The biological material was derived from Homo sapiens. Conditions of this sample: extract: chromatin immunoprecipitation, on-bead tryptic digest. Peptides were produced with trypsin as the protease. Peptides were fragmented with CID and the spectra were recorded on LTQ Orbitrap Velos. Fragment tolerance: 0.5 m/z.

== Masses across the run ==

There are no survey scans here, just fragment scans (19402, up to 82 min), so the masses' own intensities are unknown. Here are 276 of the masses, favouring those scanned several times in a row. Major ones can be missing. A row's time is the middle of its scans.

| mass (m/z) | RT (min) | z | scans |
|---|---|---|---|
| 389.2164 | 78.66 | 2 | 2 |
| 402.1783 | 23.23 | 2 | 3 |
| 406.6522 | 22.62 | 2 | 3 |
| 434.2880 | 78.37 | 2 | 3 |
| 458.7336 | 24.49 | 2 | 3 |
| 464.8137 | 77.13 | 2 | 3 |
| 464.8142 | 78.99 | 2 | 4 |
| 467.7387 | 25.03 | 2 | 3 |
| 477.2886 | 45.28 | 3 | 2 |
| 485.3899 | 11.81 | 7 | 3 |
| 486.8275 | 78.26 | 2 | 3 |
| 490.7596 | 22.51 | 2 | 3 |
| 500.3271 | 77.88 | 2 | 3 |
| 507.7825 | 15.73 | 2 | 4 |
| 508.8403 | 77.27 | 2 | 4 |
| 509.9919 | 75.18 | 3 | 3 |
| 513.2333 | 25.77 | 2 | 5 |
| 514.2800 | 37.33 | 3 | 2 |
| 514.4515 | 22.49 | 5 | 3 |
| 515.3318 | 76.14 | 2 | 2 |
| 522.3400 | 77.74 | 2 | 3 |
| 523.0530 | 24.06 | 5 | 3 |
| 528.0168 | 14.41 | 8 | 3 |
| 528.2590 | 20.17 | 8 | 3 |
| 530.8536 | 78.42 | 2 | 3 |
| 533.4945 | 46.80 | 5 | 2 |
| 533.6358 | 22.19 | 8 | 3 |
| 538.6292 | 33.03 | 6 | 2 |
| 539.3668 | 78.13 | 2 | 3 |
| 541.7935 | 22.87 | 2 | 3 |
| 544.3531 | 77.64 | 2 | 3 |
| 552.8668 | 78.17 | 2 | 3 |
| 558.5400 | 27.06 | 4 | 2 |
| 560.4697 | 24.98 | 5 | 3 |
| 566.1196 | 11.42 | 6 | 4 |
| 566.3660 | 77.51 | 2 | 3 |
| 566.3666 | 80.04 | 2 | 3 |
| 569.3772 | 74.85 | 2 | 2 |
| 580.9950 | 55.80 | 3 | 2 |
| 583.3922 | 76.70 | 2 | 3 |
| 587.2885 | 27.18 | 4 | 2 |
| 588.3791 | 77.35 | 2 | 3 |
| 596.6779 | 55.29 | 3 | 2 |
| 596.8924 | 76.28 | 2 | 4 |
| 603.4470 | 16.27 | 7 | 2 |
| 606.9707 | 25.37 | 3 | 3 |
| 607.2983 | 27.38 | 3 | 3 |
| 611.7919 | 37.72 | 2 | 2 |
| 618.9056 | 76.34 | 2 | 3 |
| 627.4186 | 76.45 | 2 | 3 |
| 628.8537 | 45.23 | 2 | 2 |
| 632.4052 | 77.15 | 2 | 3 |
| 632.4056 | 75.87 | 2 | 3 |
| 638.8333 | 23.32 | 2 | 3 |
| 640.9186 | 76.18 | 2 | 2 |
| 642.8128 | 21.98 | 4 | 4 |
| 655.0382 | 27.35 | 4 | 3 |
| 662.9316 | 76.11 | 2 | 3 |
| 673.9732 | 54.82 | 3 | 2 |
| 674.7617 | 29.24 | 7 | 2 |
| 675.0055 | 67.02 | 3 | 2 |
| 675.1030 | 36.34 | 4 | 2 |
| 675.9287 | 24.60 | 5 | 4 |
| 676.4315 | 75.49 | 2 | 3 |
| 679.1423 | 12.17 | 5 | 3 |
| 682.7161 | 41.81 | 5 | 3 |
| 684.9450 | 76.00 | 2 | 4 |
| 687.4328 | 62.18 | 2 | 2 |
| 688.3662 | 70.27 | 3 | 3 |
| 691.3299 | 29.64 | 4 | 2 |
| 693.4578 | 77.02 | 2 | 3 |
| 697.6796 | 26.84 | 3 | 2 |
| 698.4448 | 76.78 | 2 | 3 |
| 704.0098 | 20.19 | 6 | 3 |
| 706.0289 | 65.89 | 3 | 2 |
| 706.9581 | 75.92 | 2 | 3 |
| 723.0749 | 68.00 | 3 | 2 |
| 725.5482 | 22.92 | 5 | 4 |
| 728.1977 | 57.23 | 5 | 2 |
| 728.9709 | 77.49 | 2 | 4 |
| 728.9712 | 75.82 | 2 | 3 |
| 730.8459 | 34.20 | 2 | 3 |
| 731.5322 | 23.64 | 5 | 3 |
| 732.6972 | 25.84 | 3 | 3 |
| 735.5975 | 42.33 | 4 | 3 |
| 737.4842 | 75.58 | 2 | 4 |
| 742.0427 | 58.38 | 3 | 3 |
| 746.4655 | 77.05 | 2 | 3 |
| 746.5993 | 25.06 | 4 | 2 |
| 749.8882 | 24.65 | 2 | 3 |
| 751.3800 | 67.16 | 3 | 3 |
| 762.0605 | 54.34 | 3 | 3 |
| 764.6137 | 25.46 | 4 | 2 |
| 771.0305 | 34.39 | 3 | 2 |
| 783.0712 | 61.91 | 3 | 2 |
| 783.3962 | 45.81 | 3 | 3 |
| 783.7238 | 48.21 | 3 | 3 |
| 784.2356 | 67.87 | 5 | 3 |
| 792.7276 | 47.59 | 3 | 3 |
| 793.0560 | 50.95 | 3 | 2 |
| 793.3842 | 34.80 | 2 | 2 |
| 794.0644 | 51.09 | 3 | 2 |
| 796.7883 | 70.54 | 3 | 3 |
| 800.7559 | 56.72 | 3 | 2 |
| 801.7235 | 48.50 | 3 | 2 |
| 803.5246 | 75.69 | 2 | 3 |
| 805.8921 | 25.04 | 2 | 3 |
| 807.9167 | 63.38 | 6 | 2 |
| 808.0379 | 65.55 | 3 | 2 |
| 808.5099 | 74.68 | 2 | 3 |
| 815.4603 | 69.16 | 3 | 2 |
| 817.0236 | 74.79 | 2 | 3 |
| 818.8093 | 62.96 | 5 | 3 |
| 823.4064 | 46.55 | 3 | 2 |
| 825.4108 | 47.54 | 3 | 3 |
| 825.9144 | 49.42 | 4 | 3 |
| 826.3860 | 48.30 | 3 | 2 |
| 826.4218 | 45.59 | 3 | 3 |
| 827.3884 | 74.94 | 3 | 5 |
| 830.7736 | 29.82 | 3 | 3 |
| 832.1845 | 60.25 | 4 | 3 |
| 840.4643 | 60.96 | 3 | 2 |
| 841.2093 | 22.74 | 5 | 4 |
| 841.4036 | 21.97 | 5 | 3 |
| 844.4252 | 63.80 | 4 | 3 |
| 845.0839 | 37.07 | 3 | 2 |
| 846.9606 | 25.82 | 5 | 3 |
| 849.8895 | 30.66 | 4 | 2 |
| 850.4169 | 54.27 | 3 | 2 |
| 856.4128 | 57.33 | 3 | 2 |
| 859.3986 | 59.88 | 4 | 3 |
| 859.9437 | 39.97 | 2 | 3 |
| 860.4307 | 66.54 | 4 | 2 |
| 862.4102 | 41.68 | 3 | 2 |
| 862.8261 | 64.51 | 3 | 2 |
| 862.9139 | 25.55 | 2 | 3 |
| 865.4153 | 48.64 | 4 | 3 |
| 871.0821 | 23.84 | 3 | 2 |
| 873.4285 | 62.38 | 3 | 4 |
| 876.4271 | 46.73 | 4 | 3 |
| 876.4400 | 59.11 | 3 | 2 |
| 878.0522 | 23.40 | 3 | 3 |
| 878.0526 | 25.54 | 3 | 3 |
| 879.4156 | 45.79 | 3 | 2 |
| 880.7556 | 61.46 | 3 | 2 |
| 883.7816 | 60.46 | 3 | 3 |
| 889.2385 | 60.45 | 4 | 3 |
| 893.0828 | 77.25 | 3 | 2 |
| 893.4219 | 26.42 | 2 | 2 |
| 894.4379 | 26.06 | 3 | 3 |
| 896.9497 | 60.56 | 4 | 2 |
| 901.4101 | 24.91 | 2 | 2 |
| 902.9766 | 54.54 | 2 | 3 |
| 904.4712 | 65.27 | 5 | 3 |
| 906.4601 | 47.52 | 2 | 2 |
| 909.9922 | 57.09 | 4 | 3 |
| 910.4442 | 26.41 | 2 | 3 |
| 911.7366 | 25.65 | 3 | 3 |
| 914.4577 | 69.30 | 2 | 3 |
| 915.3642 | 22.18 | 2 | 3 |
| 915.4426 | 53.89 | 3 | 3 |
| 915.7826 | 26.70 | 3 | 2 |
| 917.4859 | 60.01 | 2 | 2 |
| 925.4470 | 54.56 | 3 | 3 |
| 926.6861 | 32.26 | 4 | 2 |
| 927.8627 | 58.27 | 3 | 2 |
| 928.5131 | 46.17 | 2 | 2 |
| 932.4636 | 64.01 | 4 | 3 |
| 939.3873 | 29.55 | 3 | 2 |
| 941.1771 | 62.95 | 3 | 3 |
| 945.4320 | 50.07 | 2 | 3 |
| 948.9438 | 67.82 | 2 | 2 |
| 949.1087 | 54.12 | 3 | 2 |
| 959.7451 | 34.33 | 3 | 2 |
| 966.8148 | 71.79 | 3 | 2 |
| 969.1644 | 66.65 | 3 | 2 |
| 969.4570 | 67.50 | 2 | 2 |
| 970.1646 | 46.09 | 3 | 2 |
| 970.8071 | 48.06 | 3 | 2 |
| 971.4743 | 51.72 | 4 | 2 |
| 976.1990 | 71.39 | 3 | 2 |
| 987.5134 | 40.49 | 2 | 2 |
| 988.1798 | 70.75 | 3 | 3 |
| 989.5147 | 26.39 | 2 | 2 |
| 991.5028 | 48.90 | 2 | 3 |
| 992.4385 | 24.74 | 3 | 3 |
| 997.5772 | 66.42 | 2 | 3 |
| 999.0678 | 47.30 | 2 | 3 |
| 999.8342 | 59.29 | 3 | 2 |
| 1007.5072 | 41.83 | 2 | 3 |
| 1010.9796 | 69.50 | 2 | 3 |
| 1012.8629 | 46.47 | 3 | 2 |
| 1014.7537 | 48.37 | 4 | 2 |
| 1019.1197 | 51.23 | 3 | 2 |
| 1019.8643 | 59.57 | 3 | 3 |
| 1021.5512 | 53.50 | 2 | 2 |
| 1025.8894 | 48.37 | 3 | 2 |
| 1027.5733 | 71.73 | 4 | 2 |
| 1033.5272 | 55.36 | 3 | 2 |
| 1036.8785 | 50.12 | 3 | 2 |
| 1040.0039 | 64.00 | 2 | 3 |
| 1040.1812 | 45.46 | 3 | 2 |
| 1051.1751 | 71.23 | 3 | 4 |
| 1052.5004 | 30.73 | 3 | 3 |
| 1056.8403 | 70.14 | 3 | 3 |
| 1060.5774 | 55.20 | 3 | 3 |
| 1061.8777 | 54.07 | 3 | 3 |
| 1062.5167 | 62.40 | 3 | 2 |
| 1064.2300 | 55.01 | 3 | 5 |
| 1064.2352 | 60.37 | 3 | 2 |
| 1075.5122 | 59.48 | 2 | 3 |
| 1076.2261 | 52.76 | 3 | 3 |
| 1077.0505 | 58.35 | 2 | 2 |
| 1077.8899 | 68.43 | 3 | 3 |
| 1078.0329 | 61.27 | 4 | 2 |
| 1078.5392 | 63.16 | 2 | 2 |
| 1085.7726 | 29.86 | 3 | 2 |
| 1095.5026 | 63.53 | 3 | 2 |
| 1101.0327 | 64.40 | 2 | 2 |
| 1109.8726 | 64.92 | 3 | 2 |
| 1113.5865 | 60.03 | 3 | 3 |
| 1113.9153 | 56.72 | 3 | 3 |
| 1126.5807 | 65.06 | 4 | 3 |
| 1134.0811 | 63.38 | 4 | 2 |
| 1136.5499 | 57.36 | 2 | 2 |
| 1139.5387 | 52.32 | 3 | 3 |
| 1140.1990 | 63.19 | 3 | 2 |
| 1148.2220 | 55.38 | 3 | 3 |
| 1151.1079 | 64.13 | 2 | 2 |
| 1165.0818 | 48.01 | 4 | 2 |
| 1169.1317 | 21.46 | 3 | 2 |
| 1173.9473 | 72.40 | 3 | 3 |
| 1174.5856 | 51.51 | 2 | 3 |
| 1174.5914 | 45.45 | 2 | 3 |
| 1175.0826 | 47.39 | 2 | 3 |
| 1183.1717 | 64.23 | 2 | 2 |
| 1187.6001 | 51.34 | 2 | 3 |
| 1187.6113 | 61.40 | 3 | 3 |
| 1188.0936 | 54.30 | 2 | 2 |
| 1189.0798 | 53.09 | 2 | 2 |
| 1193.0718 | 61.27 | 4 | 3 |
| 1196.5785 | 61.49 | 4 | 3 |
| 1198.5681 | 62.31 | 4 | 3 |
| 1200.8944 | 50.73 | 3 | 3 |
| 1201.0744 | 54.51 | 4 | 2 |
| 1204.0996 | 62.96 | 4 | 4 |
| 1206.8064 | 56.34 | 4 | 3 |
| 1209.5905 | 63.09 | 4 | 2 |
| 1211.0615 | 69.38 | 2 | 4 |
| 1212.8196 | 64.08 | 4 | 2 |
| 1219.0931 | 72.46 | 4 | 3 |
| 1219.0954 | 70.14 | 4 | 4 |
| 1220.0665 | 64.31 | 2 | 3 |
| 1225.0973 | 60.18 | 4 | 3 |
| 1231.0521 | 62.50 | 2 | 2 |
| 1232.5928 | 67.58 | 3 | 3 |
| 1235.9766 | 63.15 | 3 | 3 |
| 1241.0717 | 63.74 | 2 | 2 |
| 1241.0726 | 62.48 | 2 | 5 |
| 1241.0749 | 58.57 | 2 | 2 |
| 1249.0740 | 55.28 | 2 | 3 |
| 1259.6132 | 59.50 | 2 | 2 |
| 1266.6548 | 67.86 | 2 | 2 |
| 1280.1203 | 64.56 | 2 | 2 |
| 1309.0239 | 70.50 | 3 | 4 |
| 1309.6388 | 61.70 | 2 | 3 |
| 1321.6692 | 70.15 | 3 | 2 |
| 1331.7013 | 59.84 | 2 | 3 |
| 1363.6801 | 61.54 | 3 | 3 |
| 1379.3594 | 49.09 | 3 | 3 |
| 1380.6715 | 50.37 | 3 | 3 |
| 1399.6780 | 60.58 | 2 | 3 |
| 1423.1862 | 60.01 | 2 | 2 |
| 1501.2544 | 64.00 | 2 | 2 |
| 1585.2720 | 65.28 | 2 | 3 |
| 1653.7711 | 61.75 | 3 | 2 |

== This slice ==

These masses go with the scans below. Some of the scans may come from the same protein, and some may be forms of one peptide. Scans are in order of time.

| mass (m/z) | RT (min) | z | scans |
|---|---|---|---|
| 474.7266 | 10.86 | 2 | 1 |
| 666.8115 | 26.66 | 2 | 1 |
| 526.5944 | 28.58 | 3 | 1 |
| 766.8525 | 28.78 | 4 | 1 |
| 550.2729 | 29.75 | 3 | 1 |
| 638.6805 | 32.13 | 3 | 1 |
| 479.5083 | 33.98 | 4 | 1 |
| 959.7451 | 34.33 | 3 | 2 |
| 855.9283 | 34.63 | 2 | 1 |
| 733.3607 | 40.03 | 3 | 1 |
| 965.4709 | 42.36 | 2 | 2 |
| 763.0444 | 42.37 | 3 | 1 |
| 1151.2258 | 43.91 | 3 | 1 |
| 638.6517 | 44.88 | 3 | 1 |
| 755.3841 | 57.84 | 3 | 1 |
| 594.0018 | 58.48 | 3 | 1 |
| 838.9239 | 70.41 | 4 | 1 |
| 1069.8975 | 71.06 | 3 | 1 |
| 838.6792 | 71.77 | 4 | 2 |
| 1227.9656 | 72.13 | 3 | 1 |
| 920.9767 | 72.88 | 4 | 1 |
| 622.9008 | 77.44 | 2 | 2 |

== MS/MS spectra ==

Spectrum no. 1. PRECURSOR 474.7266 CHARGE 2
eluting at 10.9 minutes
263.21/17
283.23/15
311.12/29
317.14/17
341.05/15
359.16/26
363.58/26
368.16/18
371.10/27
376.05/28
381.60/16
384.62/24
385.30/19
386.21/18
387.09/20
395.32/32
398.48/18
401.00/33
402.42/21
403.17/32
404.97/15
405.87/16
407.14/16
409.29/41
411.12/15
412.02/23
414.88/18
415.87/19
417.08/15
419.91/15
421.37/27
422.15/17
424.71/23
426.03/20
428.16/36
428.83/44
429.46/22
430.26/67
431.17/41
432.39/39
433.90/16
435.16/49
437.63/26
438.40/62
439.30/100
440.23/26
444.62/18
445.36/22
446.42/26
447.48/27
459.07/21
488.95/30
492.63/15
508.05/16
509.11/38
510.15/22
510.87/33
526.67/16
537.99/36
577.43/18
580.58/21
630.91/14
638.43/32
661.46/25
Marked peaks: 509.11 (y4+), 638.43 (y5+ +E), 311.12 (b2+ +FY), 283.23 (a2+)
Best hit: FYEQFSK
Est. probability: 60%
Lower-ranked matches: another sequence or form (40%)
Source protein: Heat shock protein HSP 90-alpha (HSP90AA1, P07900), if the peptide is right

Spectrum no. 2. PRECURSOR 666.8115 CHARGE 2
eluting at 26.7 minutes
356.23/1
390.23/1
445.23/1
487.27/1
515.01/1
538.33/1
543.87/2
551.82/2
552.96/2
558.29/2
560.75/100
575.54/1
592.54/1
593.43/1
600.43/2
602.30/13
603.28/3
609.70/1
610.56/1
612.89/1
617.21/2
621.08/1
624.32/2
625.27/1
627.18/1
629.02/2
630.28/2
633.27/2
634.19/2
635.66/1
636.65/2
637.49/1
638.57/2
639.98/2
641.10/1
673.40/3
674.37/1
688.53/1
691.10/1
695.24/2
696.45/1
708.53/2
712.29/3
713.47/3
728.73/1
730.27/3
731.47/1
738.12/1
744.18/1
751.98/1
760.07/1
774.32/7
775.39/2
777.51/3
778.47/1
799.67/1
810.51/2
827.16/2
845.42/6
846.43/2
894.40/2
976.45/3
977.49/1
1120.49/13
Marked peaks: 602.30 (y5+), 673.40 (y6+ +A), 774.32 (y7+ +T), 845.42 (y8+ +A), 976.45 (y9+ +M), 730.27 (b7+), 543.87 (y10-H2O++), 712.29 (b7-H2O+), 810.51 (b8-NH3+), 603.28 (y5+ isotope), 674.37 (y6+ isotope), 775.39 (y7+ isotope), 846.43 (y8+ isotope), 977.49 (y9+ isotope)
Best hit: INQMATAPDSQR as its M+1 isotope
Est. probability: 85%
Lower-ranked matches: another sequence or form (15%)
Source protein: Structural maintenance of chromosomes protein 3 (SMC3, Q9UQE7)

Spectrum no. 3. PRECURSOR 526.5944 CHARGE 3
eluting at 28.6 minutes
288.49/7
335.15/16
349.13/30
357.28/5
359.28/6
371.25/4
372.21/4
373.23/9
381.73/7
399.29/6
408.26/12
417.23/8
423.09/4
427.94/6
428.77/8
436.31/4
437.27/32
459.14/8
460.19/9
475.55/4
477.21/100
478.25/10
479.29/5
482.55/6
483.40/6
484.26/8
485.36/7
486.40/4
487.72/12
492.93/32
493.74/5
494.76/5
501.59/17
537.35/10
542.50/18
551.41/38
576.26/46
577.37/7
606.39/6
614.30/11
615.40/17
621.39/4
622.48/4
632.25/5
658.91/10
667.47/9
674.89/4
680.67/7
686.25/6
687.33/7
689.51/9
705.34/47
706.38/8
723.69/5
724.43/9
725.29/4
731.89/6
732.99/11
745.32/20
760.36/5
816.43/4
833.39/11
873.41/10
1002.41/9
Marked peaks: 349.13 (y3+ +SSR), 477.21 (y4+ +Q), 576.26 (y5+ +V), 705.34 (y6+ +E), 833.39 (y7+ +Q), 417.23 (y7++), 689.51 (y11++), 732.99 (y12++ +S), 357.28 (b3+ +LSR), 614.30 (b5+ +QE), 745.32 (b6+ +M), 373.23 (b6++), 873.41 (b7+ +Q), 437.27 (b7++), 1002.41 (b8+ +E), 501.59 (b8++), 551.41 (b9++ +V), 615.40 (b10++ +Q), 658.91 (b11++ +S), 687.33 (y6-H2O+), 408.26 (y7-H2O++), 492.93 (b8-H2O++), 460.19 (y4-NH3+ or y11+++), 478.25 (y4+ isotope), 577.37 (y5+ isotope), 706.38 (y6+ isotope)
Best hit: LSRQEMQEVQSSR
Est. probability: 99%
Lower-ranked matches: none found
Source protein: Heterogeneous nuclear ribonucleoproteins A2/B1 (HNRNPA2B1, P22626)

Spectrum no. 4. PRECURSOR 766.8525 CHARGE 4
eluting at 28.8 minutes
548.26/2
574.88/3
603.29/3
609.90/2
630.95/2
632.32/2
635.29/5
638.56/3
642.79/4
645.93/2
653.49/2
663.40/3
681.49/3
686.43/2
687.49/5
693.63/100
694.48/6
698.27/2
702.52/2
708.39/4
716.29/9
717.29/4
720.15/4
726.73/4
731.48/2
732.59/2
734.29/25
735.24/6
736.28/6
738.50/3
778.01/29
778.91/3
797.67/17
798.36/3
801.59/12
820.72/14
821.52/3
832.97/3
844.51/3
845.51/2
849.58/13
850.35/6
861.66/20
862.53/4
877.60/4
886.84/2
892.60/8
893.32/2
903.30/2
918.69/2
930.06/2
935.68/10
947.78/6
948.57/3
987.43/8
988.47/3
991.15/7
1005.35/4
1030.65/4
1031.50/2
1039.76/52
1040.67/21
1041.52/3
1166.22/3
Marked peaks: 686.43 (y6+), 797.67 (y15++), 861.66 (y17++ +GA), 1039.76 (y21++), 693.63 (y21+++), 778.01 (y24+++ +PGV), 801.59 (y25+++ +A), 820.72 (y26+++ +G), 849.58 (y27+++ +S), 935.68 (y29+++ +EE), 734.29 (b7+), 987.43 (b10+ +PGV), 716.29 (b7-H2O+), 717.29 (b7-H2O+ isotope), 735.24 (b7+ isotope), 988.47 (b10+ isotope)
Best hit: MEEESGAPGVPSGN[Deamidated]GAPGPKGEGERPAQNEK
Est. probability: 98%
Lower-ranked matches: none found
Source protein: Heterogeneous nuclear ribonucleoprotein M (HNRNPM, P52272)

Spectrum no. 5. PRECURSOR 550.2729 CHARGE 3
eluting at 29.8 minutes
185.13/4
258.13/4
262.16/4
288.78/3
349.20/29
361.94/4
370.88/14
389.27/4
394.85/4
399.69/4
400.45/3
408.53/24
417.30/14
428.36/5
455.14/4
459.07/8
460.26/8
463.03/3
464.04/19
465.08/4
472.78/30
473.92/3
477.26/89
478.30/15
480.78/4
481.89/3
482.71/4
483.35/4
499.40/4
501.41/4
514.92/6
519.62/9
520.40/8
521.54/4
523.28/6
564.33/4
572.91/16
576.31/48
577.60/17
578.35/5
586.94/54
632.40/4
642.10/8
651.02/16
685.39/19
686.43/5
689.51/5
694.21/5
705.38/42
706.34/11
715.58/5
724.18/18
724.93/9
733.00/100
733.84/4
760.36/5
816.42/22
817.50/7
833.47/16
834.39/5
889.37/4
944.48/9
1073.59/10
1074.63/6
Against scan 3, the neutral mass is about 71.04 Da heavier. The peaks in common include that scan's y3+, y4+, y5+, y6+, y7+, y7++, y11++ and y12++. Shifted by that mass, divided by the ion's charge: scan 3's b3+ to 428.36 (b4+ here), b5+ to 685.39 (b6+ here), b6+ to 816.42 (b7+ here), b7+ to 944.48 (b8+ here), b7++ to 472.78 (b8++ here).
Marked peaks: 262.16 (y2+ +SR), 349.20 (y3+ +S), 477.26 (y4+ +Q), 576.31 (y5+ +V), 288.78 (y5++), 705.38 (y6+ +E), 833.47 (y7+ +Q), 417.30 (y7++), 482.71 (y8++ +M), 689.51 (y11++ +RQE), 733.00 (y12++ +S), 185.13 (b2+ +AL), 428.36 (b4+ +SR), 685.39 (b6+ +QE), 816.42 (b7+ +M), 944.48 (b8+ +Q), 472.78 (b8++), 1073.59 (b9+ +E), 586.94 (b10++ +V), 651.02 (b11++ +Q), 460.26 (y4-NH3+ or y11+++), 478.30 (y4+ isotope), 686.43 (b6+ isotope), 706.34 (y6+ isotope), 817.50 (b7+ isotope), 834.39 (y7+ isotope), 1074.63 (b9+ isotope)
Best hit: ALSRQEMQEVQSSR
Est. probability: 99%
Lower-ranked matches: none found
Source protein: Heterogeneous nuclear ribonucleoproteins A2/B1 (HNRNPA2B1, P22626)

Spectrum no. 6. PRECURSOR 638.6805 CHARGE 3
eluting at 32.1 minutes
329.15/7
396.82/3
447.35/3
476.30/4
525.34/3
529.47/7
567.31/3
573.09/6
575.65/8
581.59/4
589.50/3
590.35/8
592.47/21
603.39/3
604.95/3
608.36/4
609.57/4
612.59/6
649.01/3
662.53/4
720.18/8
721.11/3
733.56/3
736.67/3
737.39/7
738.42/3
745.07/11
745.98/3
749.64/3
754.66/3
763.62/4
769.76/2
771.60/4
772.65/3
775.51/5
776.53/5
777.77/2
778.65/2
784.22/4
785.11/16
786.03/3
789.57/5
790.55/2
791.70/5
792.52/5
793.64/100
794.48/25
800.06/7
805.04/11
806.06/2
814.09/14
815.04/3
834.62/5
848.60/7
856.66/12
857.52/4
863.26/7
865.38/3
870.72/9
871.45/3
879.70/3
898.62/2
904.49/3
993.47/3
Marked peaks: 476.30 (y4+), 590.35 (y5+ +N), 737.39 (y6+ +F), 865.38 (y7+ +Q), 993.47 (y8+ +Q), 745.07 (y12++), 793.64 (y13++ +P), 329.15 (b3+ +TAR), 792.52 (b7+), 720.18 (b12++), 814.09 (b14++ +ST), 870.72 (b15++ +I), 805.04 (b14-H2O++), 738.42 (y6+ isotope)
Best hit: TARPPLREQQFNSTIR
Est. probability: 99%
Lower-ranked matches: none found

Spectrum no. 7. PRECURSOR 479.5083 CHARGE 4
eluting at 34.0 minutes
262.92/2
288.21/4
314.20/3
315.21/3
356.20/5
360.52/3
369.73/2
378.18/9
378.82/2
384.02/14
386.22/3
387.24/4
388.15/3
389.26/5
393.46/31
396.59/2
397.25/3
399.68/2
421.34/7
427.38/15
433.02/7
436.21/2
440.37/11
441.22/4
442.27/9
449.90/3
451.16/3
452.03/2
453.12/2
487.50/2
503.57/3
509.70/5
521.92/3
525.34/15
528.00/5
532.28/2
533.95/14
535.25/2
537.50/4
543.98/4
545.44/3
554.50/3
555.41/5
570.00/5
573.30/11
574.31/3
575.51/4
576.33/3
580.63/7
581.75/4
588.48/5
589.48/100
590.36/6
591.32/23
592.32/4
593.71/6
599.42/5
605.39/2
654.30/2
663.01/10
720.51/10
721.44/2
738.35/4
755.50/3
Marked peaks: 288.21 (y2+ +IR), 389.26 (y3+ +T), 591.32 (y5+ +N[Deamidated]S), 738.35 (y6+ +F), 427.38 (y10+++), 525.34 (b9++), 589.48 (b10++ +Q), 393.46 (b10+++), 663.01 (b11++ +F), 442.27 (b11+++), 720.51 (b12++ +N[Deamidated]), 573.30 (y5-H2O+), 592.32 (y5+ isotope)
Best hit: TARPPLREQQFN[Deamidated]STIR
Est. probability: 90%
Lower-ranked matches: none found

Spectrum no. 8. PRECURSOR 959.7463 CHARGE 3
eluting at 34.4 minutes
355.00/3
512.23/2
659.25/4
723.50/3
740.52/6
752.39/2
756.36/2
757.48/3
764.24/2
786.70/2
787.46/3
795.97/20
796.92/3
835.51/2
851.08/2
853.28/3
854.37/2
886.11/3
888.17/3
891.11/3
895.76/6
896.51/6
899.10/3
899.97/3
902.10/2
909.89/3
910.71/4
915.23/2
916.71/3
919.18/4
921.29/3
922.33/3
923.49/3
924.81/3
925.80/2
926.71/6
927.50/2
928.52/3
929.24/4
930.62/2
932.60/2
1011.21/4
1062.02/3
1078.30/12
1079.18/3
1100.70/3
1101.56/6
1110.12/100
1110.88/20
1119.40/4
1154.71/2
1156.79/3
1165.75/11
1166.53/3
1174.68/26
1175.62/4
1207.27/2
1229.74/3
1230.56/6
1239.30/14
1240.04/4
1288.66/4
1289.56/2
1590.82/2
Marked peaks: 1119.40 (y10+), 1590.82 (y15+), 795.97 (y15++), 1011.21 (y19++), 1110.12 (y21++ +PT), 1174.68 (y22++ +E), 1239.30 (y23++ +E), 1288.66 (y24++ +V), 659.25 (b6+), 756.36 (b7+ +P), 1165.75 (y22-H2O++), 512.23 (b5-H2O+)
Best hit: EGDVEEPTDDSLPTTGDAGGREPM[Oxidation]EEK
Est. probability: 90%
Lower-ranked matches: none found
Source protein: General transcription factor 3C polypeptide 4 (GTF3C4, Q9UKN8)

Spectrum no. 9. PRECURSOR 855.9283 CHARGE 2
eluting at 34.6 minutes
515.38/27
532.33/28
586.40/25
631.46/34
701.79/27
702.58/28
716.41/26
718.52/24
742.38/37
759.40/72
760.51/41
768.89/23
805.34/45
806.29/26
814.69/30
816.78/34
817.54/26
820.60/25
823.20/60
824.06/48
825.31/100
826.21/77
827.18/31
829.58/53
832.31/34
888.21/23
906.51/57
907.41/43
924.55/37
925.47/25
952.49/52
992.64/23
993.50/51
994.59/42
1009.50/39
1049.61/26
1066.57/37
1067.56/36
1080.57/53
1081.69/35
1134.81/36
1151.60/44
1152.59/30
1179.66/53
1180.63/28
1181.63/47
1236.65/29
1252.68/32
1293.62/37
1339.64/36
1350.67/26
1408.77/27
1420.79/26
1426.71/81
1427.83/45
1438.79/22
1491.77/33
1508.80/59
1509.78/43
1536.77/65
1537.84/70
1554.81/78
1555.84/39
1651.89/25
Marked peaks: 532.33 (y6+), 702.58 (y8+ +GL), 759.40 (y9+ +G), 906.51 (y10+ +F), 993.50 (y11+ +S), 1080.57 (y12+ +S), 1181.63 (y13+ +T), 1252.68 (y14+ +A), 1339.64 (y15+ +S), 1426.71 (y16+ +S), 1554.81 (y17+ +Q), 631.46 (b6+), 718.52 (b7+ +S), 805.34 (b8+ +S), 952.49 (b9+ +F), 1009.50 (b10+ +G), 1066.57 (b11+ +G), 1179.66 (b12+ +L), 1236.65 (b13+ +G), 1293.62 (b14+ +G), 1350.67 (b15+ +G), 1536.77 (b17+ +SV), 515.38 (y6-NH3+), 1408.77 (y16-H2O+), 768.89 (b17++ or y17-H2O++), 760.51 (y9+ isotope), 806.29 (b8+ isotope), 1081.69 (y12+ isotope), 1180.63 (b12+ isotope), 1427.83 (y16+ isotope), 1555.84 (y17+ isotope)
Best hit: RQSSATSSFGGLGGGSVR
Est. probability: 99%
Lower-ranked matches: none found
Source protein: Keratin, type I cytoskeletal 19 (KRT19, P08727) (or a close relative)

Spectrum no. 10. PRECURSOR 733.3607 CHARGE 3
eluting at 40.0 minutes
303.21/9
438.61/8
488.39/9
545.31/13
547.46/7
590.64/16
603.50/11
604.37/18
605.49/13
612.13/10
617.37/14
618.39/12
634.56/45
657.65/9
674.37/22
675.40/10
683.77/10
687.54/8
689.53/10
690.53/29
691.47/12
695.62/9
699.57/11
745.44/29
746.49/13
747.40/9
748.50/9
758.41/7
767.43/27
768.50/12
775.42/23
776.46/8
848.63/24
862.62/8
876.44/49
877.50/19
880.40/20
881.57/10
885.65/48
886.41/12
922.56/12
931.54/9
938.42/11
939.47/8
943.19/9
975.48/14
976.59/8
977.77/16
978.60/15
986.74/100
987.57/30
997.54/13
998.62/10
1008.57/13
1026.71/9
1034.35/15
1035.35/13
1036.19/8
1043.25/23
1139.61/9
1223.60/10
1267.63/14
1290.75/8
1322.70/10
Marked peaks: 303.21 (y2+ +RK), 545.31 (y4+ +QN), 674.37 (y5+ +E), 745.44 (y6+ +A), 876.44 (y7+ +M), 438.61 (y7++), 975.48 (y8+ +V), 488.39 (y8++), 1267.63 (y10+ +YE), 634.56 (y10++), 885.65 (y14++), 943.19 (y15++ +D), 986.74 (y16++ +S), 1043.25 (y17++ +L), 931.54 (b8+), 1223.60 (b10+ +YE), 1322.70 (b11+ +V), 1026.71 (b17++), 603.50 (b10-H2O++), 775.42 (a7+), 675.40 (y5+ isotope), 746.49 (y6+ isotope), 877.50 (y7+ isotope), 976.59 (y8+ isotope)
Best hit: ILSDMRSQYEVMAEQNRK
Est. probability: 99%
Lower-ranked matches: none found
Source protein: Keratin, type I cytoskeletal 19 (KRT19, P08727) (or a close relative)

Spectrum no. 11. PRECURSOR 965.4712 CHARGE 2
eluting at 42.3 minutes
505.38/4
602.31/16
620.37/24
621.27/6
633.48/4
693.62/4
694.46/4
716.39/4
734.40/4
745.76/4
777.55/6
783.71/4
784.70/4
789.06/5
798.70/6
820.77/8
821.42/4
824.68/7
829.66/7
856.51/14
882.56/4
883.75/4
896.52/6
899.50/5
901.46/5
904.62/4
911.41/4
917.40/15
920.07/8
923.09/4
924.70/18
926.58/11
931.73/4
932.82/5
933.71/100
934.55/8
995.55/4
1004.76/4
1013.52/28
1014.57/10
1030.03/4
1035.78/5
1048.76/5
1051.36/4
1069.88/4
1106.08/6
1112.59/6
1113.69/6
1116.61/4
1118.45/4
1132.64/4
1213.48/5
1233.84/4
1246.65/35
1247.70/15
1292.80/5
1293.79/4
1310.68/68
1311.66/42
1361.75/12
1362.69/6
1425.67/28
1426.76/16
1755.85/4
Marked peaks: 926.58 (y7+), 1013.52 (y8+ +S), 1112.59 (y9+ +V), 1310.68 (y11+ +PT), 1425.67 (y12+ +D), 777.55 (y13++ +K), 856.51 (y15++ +AS), 505.38 (b5+), 620.37 (b6+ +D), 917.40 (b9+ +PTV), 1132.64 (b11+ +SQ), 1755.85 (b16+), 995.55 (y8-H2O+), 602.31 (b6-H2O+), 899.50 (b9-H2O+), 621.27 (b6+ isotope), 1014.57 (y8+ isotope), 1311.66 (y11+ isotope), 1426.76 (y12+ isotope)
Best hit: FAASKDPTVSQTFM[Oxidation]LDR
Est. probability: 99%
Lower-ranked matches: none found
Source protein: General transcription factor 3C polypeptide 4 (GTF3C4, Q9UKN8)

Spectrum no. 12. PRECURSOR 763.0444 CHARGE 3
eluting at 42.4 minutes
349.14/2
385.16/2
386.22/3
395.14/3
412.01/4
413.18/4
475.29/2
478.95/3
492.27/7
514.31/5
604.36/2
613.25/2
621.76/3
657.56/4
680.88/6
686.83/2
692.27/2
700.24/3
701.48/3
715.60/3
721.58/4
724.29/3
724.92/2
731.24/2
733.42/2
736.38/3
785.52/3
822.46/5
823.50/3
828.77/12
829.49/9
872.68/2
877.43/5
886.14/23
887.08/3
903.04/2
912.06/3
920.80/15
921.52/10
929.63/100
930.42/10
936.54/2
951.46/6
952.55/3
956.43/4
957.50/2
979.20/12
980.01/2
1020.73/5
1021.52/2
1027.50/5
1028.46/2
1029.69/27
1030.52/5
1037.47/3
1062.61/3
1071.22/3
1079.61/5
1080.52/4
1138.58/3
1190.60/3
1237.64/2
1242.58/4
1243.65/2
Marked peaks: 475.29 (y4+), 604.36 (y5+ +E), 822.46 (y7+ +AF), 951.46 (y8+ +E), 1079.61 (y9+ +Q), 1242.58 (y10+ +Y), 621.76 (y10++), 657.56 (y11++ +A), 721.58 (y12++ +Q), 785.52 (y13++ +Q), 828.77 (y14++ +S), 886.14 (y15++ +N), 929.63 (y16++ +S), 979.20 (y17++ +V), 1029.69 (y18++ +T), 956.43 (b9-H2O+), 920.80 (y16-H2O++ or y16-NH3++), 823.50 (y7+ isotope), 952.55 (y8+ isotope), 1080.52 (y9+ isotope), 1243.65 (y10+ isotope)
Best hit: QTTVSNSQQAYQEAFEISKK
Est. probability: 99%
Lower-ranked matches: none found
Source protein: 14-3-3 protein beta/alpha (YWHAB, P31946)

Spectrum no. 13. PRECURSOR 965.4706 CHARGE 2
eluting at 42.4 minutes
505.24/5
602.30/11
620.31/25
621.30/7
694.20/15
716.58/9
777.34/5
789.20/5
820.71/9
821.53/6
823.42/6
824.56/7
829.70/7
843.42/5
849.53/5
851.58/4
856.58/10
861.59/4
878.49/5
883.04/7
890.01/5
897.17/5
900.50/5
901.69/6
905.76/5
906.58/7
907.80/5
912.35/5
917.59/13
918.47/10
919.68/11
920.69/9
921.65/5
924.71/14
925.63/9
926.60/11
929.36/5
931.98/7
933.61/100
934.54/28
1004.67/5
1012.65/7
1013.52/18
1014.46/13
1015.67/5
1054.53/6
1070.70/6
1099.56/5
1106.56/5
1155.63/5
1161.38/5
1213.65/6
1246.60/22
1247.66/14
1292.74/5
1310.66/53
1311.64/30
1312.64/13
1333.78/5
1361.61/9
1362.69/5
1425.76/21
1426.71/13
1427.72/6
Same precursor as scan 11 and at about the same time. Shared peaks include scan 11's b5+, b6+, b9+, y7+, y8+, y11+, y12+ and y15++.
Marked peaks: 926.60 (y7+), 1013.52 (y8+ +S), 1213.65 (y10+ +TV), 1310.66 (y11+ +P), 1425.76 (y12+ +D), 856.58 (y15++ +ASK), 505.24 (b5+), 620.31 (b6+ +D), 917.59 (b9+ +PTV), 1004.67 (b10+ +S), 1292.74 (y11-H2O+), 602.30 (b6-H2O+), 900.50 (b9-NH3+), 621.30 (b6+ isotope), 918.47 (b9+ isotope), 1014.46 (y8+ isotope), 1311.64 (y11+ isotope), 1426.71 (y12+ isotope)
Best hit: FAASKDPTVSQTFM[Oxidation]LDR
Est. probability: 99%
Lower-ranked matches: none found
Source protein: General transcription factor 3C polypeptide 4 (GTF3C4, Q9UKN8)

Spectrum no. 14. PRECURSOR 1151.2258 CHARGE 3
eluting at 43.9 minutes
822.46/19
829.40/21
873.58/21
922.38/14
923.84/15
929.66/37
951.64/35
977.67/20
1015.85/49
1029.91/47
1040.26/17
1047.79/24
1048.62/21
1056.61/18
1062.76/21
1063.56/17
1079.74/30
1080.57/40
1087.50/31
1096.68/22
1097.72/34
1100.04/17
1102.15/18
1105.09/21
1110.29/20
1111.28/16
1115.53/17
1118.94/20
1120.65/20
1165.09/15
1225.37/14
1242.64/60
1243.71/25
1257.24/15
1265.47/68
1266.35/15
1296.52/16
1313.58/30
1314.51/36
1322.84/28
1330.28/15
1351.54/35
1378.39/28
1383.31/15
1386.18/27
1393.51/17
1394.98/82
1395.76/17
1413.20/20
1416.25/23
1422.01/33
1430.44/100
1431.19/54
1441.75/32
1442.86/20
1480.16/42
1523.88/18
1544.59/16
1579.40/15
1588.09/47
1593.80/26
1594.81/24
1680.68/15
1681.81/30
Marked peaks: 822.46 (y7+), 951.64 (y8+ +E), 1079.74 (y9+ +Q), 1242.64 (y10+ +Y), 1313.58 (y11+ +A), 1441.75 (y12+ +Q), 1029.91 (y18++), 1080.57 (y19++ +T), 1265.47 (y22++ +NKQ), 1394.98 (y25++ +SGD), 1480.16 (y27++ +VA), 1588.09 (y29++ +SE), 922.38 (b9+), 1393.51 (b13+), 1593.80 (b15+ +TV), 1680.68 (b16+ +S), 1351.54 (y24++ or b25++), 1243.71 (y10+ isotope), 1442.86 (y12+ isotope), 1594.81 (b15+ isotope)
Best hit: YLSEVASGDNKQTTVSN[Deamidated]SQQAYQEAFEISKK
Est. probability: 35%
Lower-ranked matches: YLSEVASGDNKQTTVSNSQ[Deamidated]QAYQEAFEISKK (30%); YLSEVASGDNKQTTVSNSQQ[Deamidated]AYQEAFEISKK (15%); YLSEVASGDNKQTTVSNSQQAYQ[Deamidated]EAFEISKK (10%); another sequence or form (10%)
Same sequence; the site is what is uncertain.
Source protein: 14-3-3 protein beta/alpha (YWHAB, P31946)

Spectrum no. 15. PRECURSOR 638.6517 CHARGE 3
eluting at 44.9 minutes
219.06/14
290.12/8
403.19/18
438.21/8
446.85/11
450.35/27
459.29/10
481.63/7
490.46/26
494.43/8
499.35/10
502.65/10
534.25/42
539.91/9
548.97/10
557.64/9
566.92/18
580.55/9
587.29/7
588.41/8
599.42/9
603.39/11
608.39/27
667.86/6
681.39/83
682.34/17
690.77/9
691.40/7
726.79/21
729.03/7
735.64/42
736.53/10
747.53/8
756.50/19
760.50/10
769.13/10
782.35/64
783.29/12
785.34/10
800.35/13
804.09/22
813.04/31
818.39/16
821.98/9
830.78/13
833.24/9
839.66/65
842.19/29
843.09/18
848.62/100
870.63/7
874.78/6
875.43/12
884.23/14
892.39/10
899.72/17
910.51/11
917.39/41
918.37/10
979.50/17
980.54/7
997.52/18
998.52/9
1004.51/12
Compared with scan 13, this peptide measures about 15.99 Da lighter. Shared peaks include scan 13's b9+ and b10+. Moved by the same mass, divided by the ion's charge: scan 13's y7+ to 910.51, y8+ to 997.52, y15++ to 848.62.
Marked peaks: 403.19 (y3+ +LDR), 534.25 (y4+ +M), 681.39 (y5+ +F), 782.35 (y6+ +T), 910.51 (y7+ +Q), 997.52 (y8+ +S), 499.35 (y8++), 548.97 (y9++ +V), 599.42 (y10++ +T), 848.62 (y15++), 884.23 (y16++ +A), 219.06 (b2+ +FA), 818.39 (b8+), 917.39 (b9+ +V), 459.29 (b9++), 1004.51 (b10+ +S), 502.65 (b10++), 566.92 (b11++ +Q), 690.77 (b13++ +TF), 756.50 (b14++ +M), 870.63 (b16++ +LD), 892.39 (y7-H2O+), 800.35 (b8-H2O+), 450.35 (b9-H2O++), 608.39 (b12-H2O++), 747.53 (b14-H2O++), 290.12 (y2+ or b3+), 804.09 (b15-H2O++ or y14-H2O++), 813.04 (y14++ or b15++), 682.34 (y5+ isotope), 783.29 (y6+ isotope), 918.37 (b9+ isotope), 998.52 (y8+ isotope)
Best hit: FAASKDPTVSQTFMLDR
Est. probability: 99%
Lower-ranked matches: none found
Source protein: General transcription factor 3C polypeptide 4 (GTF3C4, Q9UKN8)

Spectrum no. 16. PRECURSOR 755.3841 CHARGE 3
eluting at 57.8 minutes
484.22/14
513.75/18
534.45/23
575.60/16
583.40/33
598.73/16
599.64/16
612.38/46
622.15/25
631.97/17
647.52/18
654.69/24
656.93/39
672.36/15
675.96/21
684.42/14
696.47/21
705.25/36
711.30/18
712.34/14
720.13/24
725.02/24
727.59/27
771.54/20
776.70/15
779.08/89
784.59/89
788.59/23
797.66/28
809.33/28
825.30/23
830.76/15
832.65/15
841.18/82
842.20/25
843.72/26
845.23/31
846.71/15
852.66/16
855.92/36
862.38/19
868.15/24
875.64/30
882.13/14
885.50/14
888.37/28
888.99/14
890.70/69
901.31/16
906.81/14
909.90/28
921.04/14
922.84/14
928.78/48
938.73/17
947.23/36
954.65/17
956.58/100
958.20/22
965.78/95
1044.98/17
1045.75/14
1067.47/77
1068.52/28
Marked peaks: 622.15 (y5+), 1067.47 (y10+), 534.45 (y10++), 612.38 (y11++ +R), 705.25 (y12++ +W), 784.59 (y14++ +TG), 841.18 (y15++ +L), 890.70 (y16++ +V), 947.23 (y17++ +I), 484.22 (b5+), 583.40 (b6+ +V), 696.47 (b7+ +L), 647.52 (b12++), 675.96 (b13++ +G), 928.78 (b18++), 1044.98 (b20++ +TM), 1068.52 (y10+ isotope)
Best hit: GDVVIVLTGWRPGSGFTNTMR as its M+1 isotope
Est. probability: 85%
Lower-ranked matches: another sequence or form (15%)
Source protein: Pyruvate kinase PKM (PKM, P14618)

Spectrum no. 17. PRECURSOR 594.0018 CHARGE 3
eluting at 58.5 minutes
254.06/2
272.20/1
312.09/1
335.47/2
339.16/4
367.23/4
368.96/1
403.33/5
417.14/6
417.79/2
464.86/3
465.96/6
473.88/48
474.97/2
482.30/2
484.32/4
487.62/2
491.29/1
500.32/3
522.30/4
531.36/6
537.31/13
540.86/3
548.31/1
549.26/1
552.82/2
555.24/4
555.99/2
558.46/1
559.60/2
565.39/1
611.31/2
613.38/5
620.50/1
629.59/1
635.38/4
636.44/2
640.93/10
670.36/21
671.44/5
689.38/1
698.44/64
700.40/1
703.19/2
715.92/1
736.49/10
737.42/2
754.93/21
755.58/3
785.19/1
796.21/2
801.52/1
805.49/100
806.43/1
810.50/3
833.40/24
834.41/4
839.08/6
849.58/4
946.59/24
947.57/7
Marked peaks: 670.36 (y6+), 555.24 (y10++), 754.93 (b14++)
Best hit: SRDAKLVLLNM[Oxidation]PGPPR
Est. probability: 90%
Lower-ranked matches: none found
Source protein: Solute carrier family 12 member 5 (SLC12A5, Q9H2X9)

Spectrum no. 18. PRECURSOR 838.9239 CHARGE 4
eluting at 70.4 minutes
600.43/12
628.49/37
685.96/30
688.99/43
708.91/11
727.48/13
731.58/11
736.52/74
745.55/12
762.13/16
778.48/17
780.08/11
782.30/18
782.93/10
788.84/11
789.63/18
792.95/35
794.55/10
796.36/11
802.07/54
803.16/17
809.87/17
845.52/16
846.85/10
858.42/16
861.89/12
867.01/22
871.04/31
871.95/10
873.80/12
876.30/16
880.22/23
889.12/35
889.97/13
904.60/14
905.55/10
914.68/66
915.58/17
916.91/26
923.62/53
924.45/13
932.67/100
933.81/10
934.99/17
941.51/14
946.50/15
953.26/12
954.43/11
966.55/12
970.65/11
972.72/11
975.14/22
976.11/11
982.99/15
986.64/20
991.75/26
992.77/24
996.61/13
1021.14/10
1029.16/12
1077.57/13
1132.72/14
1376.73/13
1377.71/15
Marked peaks: 996.61 (y9+), 628.49 (y12++ +STA), 736.52 (y14++ +TN[Deamidated]), 802.07 (y15++ +M), 845.52 (y16++ +S), 889.12 (y17++ +S), 932.67 (y18++ +S), 1132.72 (b10+), 1376.73 (b12+ +ED), 688.99 (b12++), 745.55 (b13++ +I), 941.51 (b17++), 923.62 (b26+++ or y18-H2O++)
Best hit: AFAMIIDKLEEDISSSMTN[Deamidated]STAASRPPVTLR
Est. probability: 40%
Lower-ranked matches: another sequence or form (60%)
Source protein: Poly(rC)-binding protein 2 (PCBP2, Q15366), if the peptide is right

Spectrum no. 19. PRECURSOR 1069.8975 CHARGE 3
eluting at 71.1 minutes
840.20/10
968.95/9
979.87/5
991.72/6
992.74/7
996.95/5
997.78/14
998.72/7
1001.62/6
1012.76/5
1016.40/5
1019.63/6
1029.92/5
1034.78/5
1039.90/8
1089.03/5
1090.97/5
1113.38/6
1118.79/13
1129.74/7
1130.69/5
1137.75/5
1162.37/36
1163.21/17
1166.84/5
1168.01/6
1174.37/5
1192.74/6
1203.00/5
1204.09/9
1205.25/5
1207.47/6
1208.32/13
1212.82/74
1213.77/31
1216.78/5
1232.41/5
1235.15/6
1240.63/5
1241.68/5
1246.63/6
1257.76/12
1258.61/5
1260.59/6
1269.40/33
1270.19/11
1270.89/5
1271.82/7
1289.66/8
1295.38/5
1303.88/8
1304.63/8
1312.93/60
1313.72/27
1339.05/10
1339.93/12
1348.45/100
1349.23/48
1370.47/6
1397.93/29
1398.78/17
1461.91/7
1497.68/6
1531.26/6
Marked peaks: -
Best hit: not identified

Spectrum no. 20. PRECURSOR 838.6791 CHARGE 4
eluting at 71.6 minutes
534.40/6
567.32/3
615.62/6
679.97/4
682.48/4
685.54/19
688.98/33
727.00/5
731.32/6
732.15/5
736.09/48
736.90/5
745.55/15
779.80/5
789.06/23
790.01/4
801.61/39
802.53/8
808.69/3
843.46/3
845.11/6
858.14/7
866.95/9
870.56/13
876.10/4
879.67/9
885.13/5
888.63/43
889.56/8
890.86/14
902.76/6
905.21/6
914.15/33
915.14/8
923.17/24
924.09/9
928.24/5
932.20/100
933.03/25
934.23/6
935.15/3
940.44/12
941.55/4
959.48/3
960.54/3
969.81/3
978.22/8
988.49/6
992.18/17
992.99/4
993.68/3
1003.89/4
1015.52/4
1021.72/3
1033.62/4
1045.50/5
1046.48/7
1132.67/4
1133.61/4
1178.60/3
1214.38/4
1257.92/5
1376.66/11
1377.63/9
Marked peaks: 682.48 (y6+), 685.54 (y13++), 736.09 (y14++ +T), 801.61 (y15++ +M), 845.11 (y16++ +S), 888.63 (y17++ +S), 932.20 (y18++ +S), 940.44 (y26+++), 1132.67 (b10+), 1376.66 (b12+ +ED), 688.98 (b12++), 745.55 (b13++ +I), 789.06 (b14++ +S), 876.10 (b16++ +SS), 992.18 (b18++ +MT), 1178.60 (b22++), 890.86 (b25+++ +ASR), 879.67 (y17-H2O++), 866.95 (b16-H2O++), 923.17 (y18-H2O++ or b26+++), 1377.63 (b12+ isotope)
Best hit: AFAMIIDKLEEDISSSMTNSTAASRPPVTLR
Est. probability: 99%
Lower-ranked matches: none found
Source protein: Poly(rC)-binding protein 2 (PCBP2, Q15366)

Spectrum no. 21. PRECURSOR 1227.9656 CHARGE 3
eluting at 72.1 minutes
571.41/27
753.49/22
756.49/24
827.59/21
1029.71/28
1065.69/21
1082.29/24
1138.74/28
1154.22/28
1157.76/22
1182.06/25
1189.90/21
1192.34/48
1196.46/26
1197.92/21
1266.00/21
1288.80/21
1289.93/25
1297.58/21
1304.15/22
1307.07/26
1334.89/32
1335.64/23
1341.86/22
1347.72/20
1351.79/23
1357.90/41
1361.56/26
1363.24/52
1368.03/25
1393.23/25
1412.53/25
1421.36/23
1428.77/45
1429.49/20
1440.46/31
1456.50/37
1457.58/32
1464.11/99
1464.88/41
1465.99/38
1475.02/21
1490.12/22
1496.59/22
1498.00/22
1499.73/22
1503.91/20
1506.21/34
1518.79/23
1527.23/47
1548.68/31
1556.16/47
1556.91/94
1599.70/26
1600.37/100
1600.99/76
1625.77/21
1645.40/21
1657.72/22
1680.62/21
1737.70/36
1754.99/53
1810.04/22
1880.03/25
Marked peaks: 571.41 (y5+), 756.49 (y7+ +GQ), 827.59 (y8+ +A), 1288.80 (y13+), 753.49 (b8+), 1440.46 (b15+), 1737.70 (b18+ +LAL), 1880.03 (b20+ +AA), 1197.92 (b26++), 1464.11 (b32++), 1556.16 (b34++ +GQ), 1599.70 (b35++ +S), 1297.58 (a14+), 1029.71 (y22++ or y10+)
Best hit: AQAALQAVNSVQSGN[Deamidated]LALAASAAAVDAGMAMAGQSPVLR
Est. probability: 15%
Lower-ranked matches: AQAALQAVN[Deamidated]SVQSGNLALAASAAAVDAGMAMAGQSPVLR (15%); another sequence or form (70%)
Same sequence; the site is what is uncertain.
Source protein: Polypyrimidine tract-binding protein 1 (PTBP1, P26599), if the peptide is right

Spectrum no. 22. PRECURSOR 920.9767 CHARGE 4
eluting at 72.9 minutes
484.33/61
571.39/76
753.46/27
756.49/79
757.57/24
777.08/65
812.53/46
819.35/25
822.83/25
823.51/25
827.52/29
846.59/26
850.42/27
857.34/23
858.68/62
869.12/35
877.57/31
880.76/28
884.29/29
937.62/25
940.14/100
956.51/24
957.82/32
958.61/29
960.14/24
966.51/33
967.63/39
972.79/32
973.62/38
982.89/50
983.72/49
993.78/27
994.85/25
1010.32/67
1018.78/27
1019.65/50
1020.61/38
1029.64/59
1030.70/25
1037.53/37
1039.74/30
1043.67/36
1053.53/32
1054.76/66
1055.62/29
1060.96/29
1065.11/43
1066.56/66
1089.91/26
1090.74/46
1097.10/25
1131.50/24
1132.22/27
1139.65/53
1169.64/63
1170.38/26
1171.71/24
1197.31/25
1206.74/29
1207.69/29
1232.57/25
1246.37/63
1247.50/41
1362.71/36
Marked peaks: 484.33 (y4+), 571.39 (y5+ +S), 756.49 (y7+ +GQ), 827.52 (y8+ +A), 858.68 (y18++), 937.62 (y20++ +AS), 1065.11 (y23++ +ALA), 753.46 (b8+), 1053.53 (b11+ +NSV), 940.14 (b20++), 1054.76 (b23++ +SAA), 1139.65 (b25++ +AV), 1197.31 (b26++ +D), 1232.57 (b27++ +A), 850.42 (b9-NH3+), 1029.64 (y10+ or y22++), 757.57 (y7+ isotope)
Best hit: AQAALQAVNSVQSGNLALAASAAAVDAGMAMAGQSPVLR
Est. probability: 90%
Lower-ranked matches: none found
Source protein: Polypyrimidine tract-binding protein 1 (PTBP1, P26599)

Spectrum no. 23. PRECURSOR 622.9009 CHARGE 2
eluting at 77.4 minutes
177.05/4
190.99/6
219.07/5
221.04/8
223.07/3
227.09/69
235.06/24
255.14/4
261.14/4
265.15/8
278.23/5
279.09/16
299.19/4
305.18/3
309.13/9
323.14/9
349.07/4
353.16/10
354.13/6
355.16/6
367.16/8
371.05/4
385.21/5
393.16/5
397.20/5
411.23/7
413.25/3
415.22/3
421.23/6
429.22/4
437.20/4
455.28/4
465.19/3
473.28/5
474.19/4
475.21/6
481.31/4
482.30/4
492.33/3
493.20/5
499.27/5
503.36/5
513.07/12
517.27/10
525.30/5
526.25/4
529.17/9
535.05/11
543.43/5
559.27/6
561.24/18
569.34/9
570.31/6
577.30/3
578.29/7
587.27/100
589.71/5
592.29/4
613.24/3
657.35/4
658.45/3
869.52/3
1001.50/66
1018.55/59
Marked peaks: -
Best hit: unassigned

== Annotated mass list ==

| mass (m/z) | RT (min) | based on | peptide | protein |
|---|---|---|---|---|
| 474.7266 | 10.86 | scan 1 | FYEQFSK (uncertain) | HSP90AA1, if the peptide is right |
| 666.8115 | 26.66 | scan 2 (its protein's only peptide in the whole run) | INQMATAPDSQR as its M+1 isotope | SMC3 (rests on one peptide) |
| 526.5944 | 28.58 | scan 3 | LSRQEMQEVQSSR | HNRNPA2B1 |
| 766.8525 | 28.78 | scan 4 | MEEESGAPGVPSGN[Deamidated]GAPGPKGEGERPAQNEK | HNRNPM |
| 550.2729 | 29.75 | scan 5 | ALSRQEMQEVQSSR | HNRNPA2B1 |
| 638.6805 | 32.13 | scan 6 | TARPPLREQQFNSTIR | - |
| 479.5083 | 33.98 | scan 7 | TARPPLREQQFN[Deamidated]STIR | - |
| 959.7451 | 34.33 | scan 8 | EGDVEEPTDDSLPTTGDAGGREPM[Oxidation]EEK | GTF3C4 |
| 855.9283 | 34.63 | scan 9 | RQSSATSSFGGLGGGSVR | KRT19 (or a close relative) |
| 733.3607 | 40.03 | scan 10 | ILSDMRSQYEVMAEQNRK | KRT19 (or a close relative) |
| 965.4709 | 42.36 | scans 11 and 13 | FAASKDPTVSQTFM[Oxidation]LDR | GTF3C4 |
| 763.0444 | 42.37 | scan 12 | QTTVSNSQQAYQEAFEISKK | YWHAB |
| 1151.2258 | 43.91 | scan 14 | YLSEVASGDNKQTTVSN[Deamidated]SQQAYQEAFEISKK (site uncertain) | YWHAB |
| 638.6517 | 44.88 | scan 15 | FAASKDPTVSQTFMLDR | GTF3C4 |
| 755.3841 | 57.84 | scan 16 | GDVVIVLTGWRPGSGFTNTMR as its M+1 isotope | PKM |
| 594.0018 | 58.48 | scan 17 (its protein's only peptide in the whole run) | SRDAKLVLLNM[Oxidation]PGPPR | SLC12A5 (rests on one peptide) |
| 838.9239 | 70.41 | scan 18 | AFAMIIDKLEEDISSSMTN[Deamidated]STAASRPPVTLR (only a guess) | PCBP2, if the peptide is right |
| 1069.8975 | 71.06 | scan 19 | unknown | - |
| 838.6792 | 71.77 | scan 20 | AFAMIIDKLEEDISSSMTNSTAASRPPVTLR | PCBP2 |
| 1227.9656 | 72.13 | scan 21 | AQAALQAVNSVQSGN[Deamidated]LALAASAAAVDAGMAMAGQSPVLR (only a guess) | PTBP1, if the peptide is right |
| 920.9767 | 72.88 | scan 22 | AQAALQAVNSVQSGNLALAASAAAVDAGMAMAGQSPVLR | PTBP1 |
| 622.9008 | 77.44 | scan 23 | unknown | - |

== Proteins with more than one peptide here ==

- Scans 3 and 5: 2 peptides of Heterogeneous nuclear ribonucleoproteins A2/B1 (HNRNPA2B1, P22626). These scans cover residues 187-200 of its 353 residues.
- Scans 8, 11, 13 and 15: 2 peptides of General transcription factor 3C polypeptide 4 (GTF3C4, Q9UKN8). These scans cover residues 133-149 and 642-668 of its 822 residues.
- Scans 9 and 10: 2 peptides of Keratin, type I cytoskeletal 19 (KRT19, P08727). These scans cover residues 7-24 and 248-265 of its 400 residues.
- Scans 12 and 14: 2 peptides of 14-3-3 protein beta/alpha (YWHAB, P31946). These scans cover residues 130-160 of its 246 residues.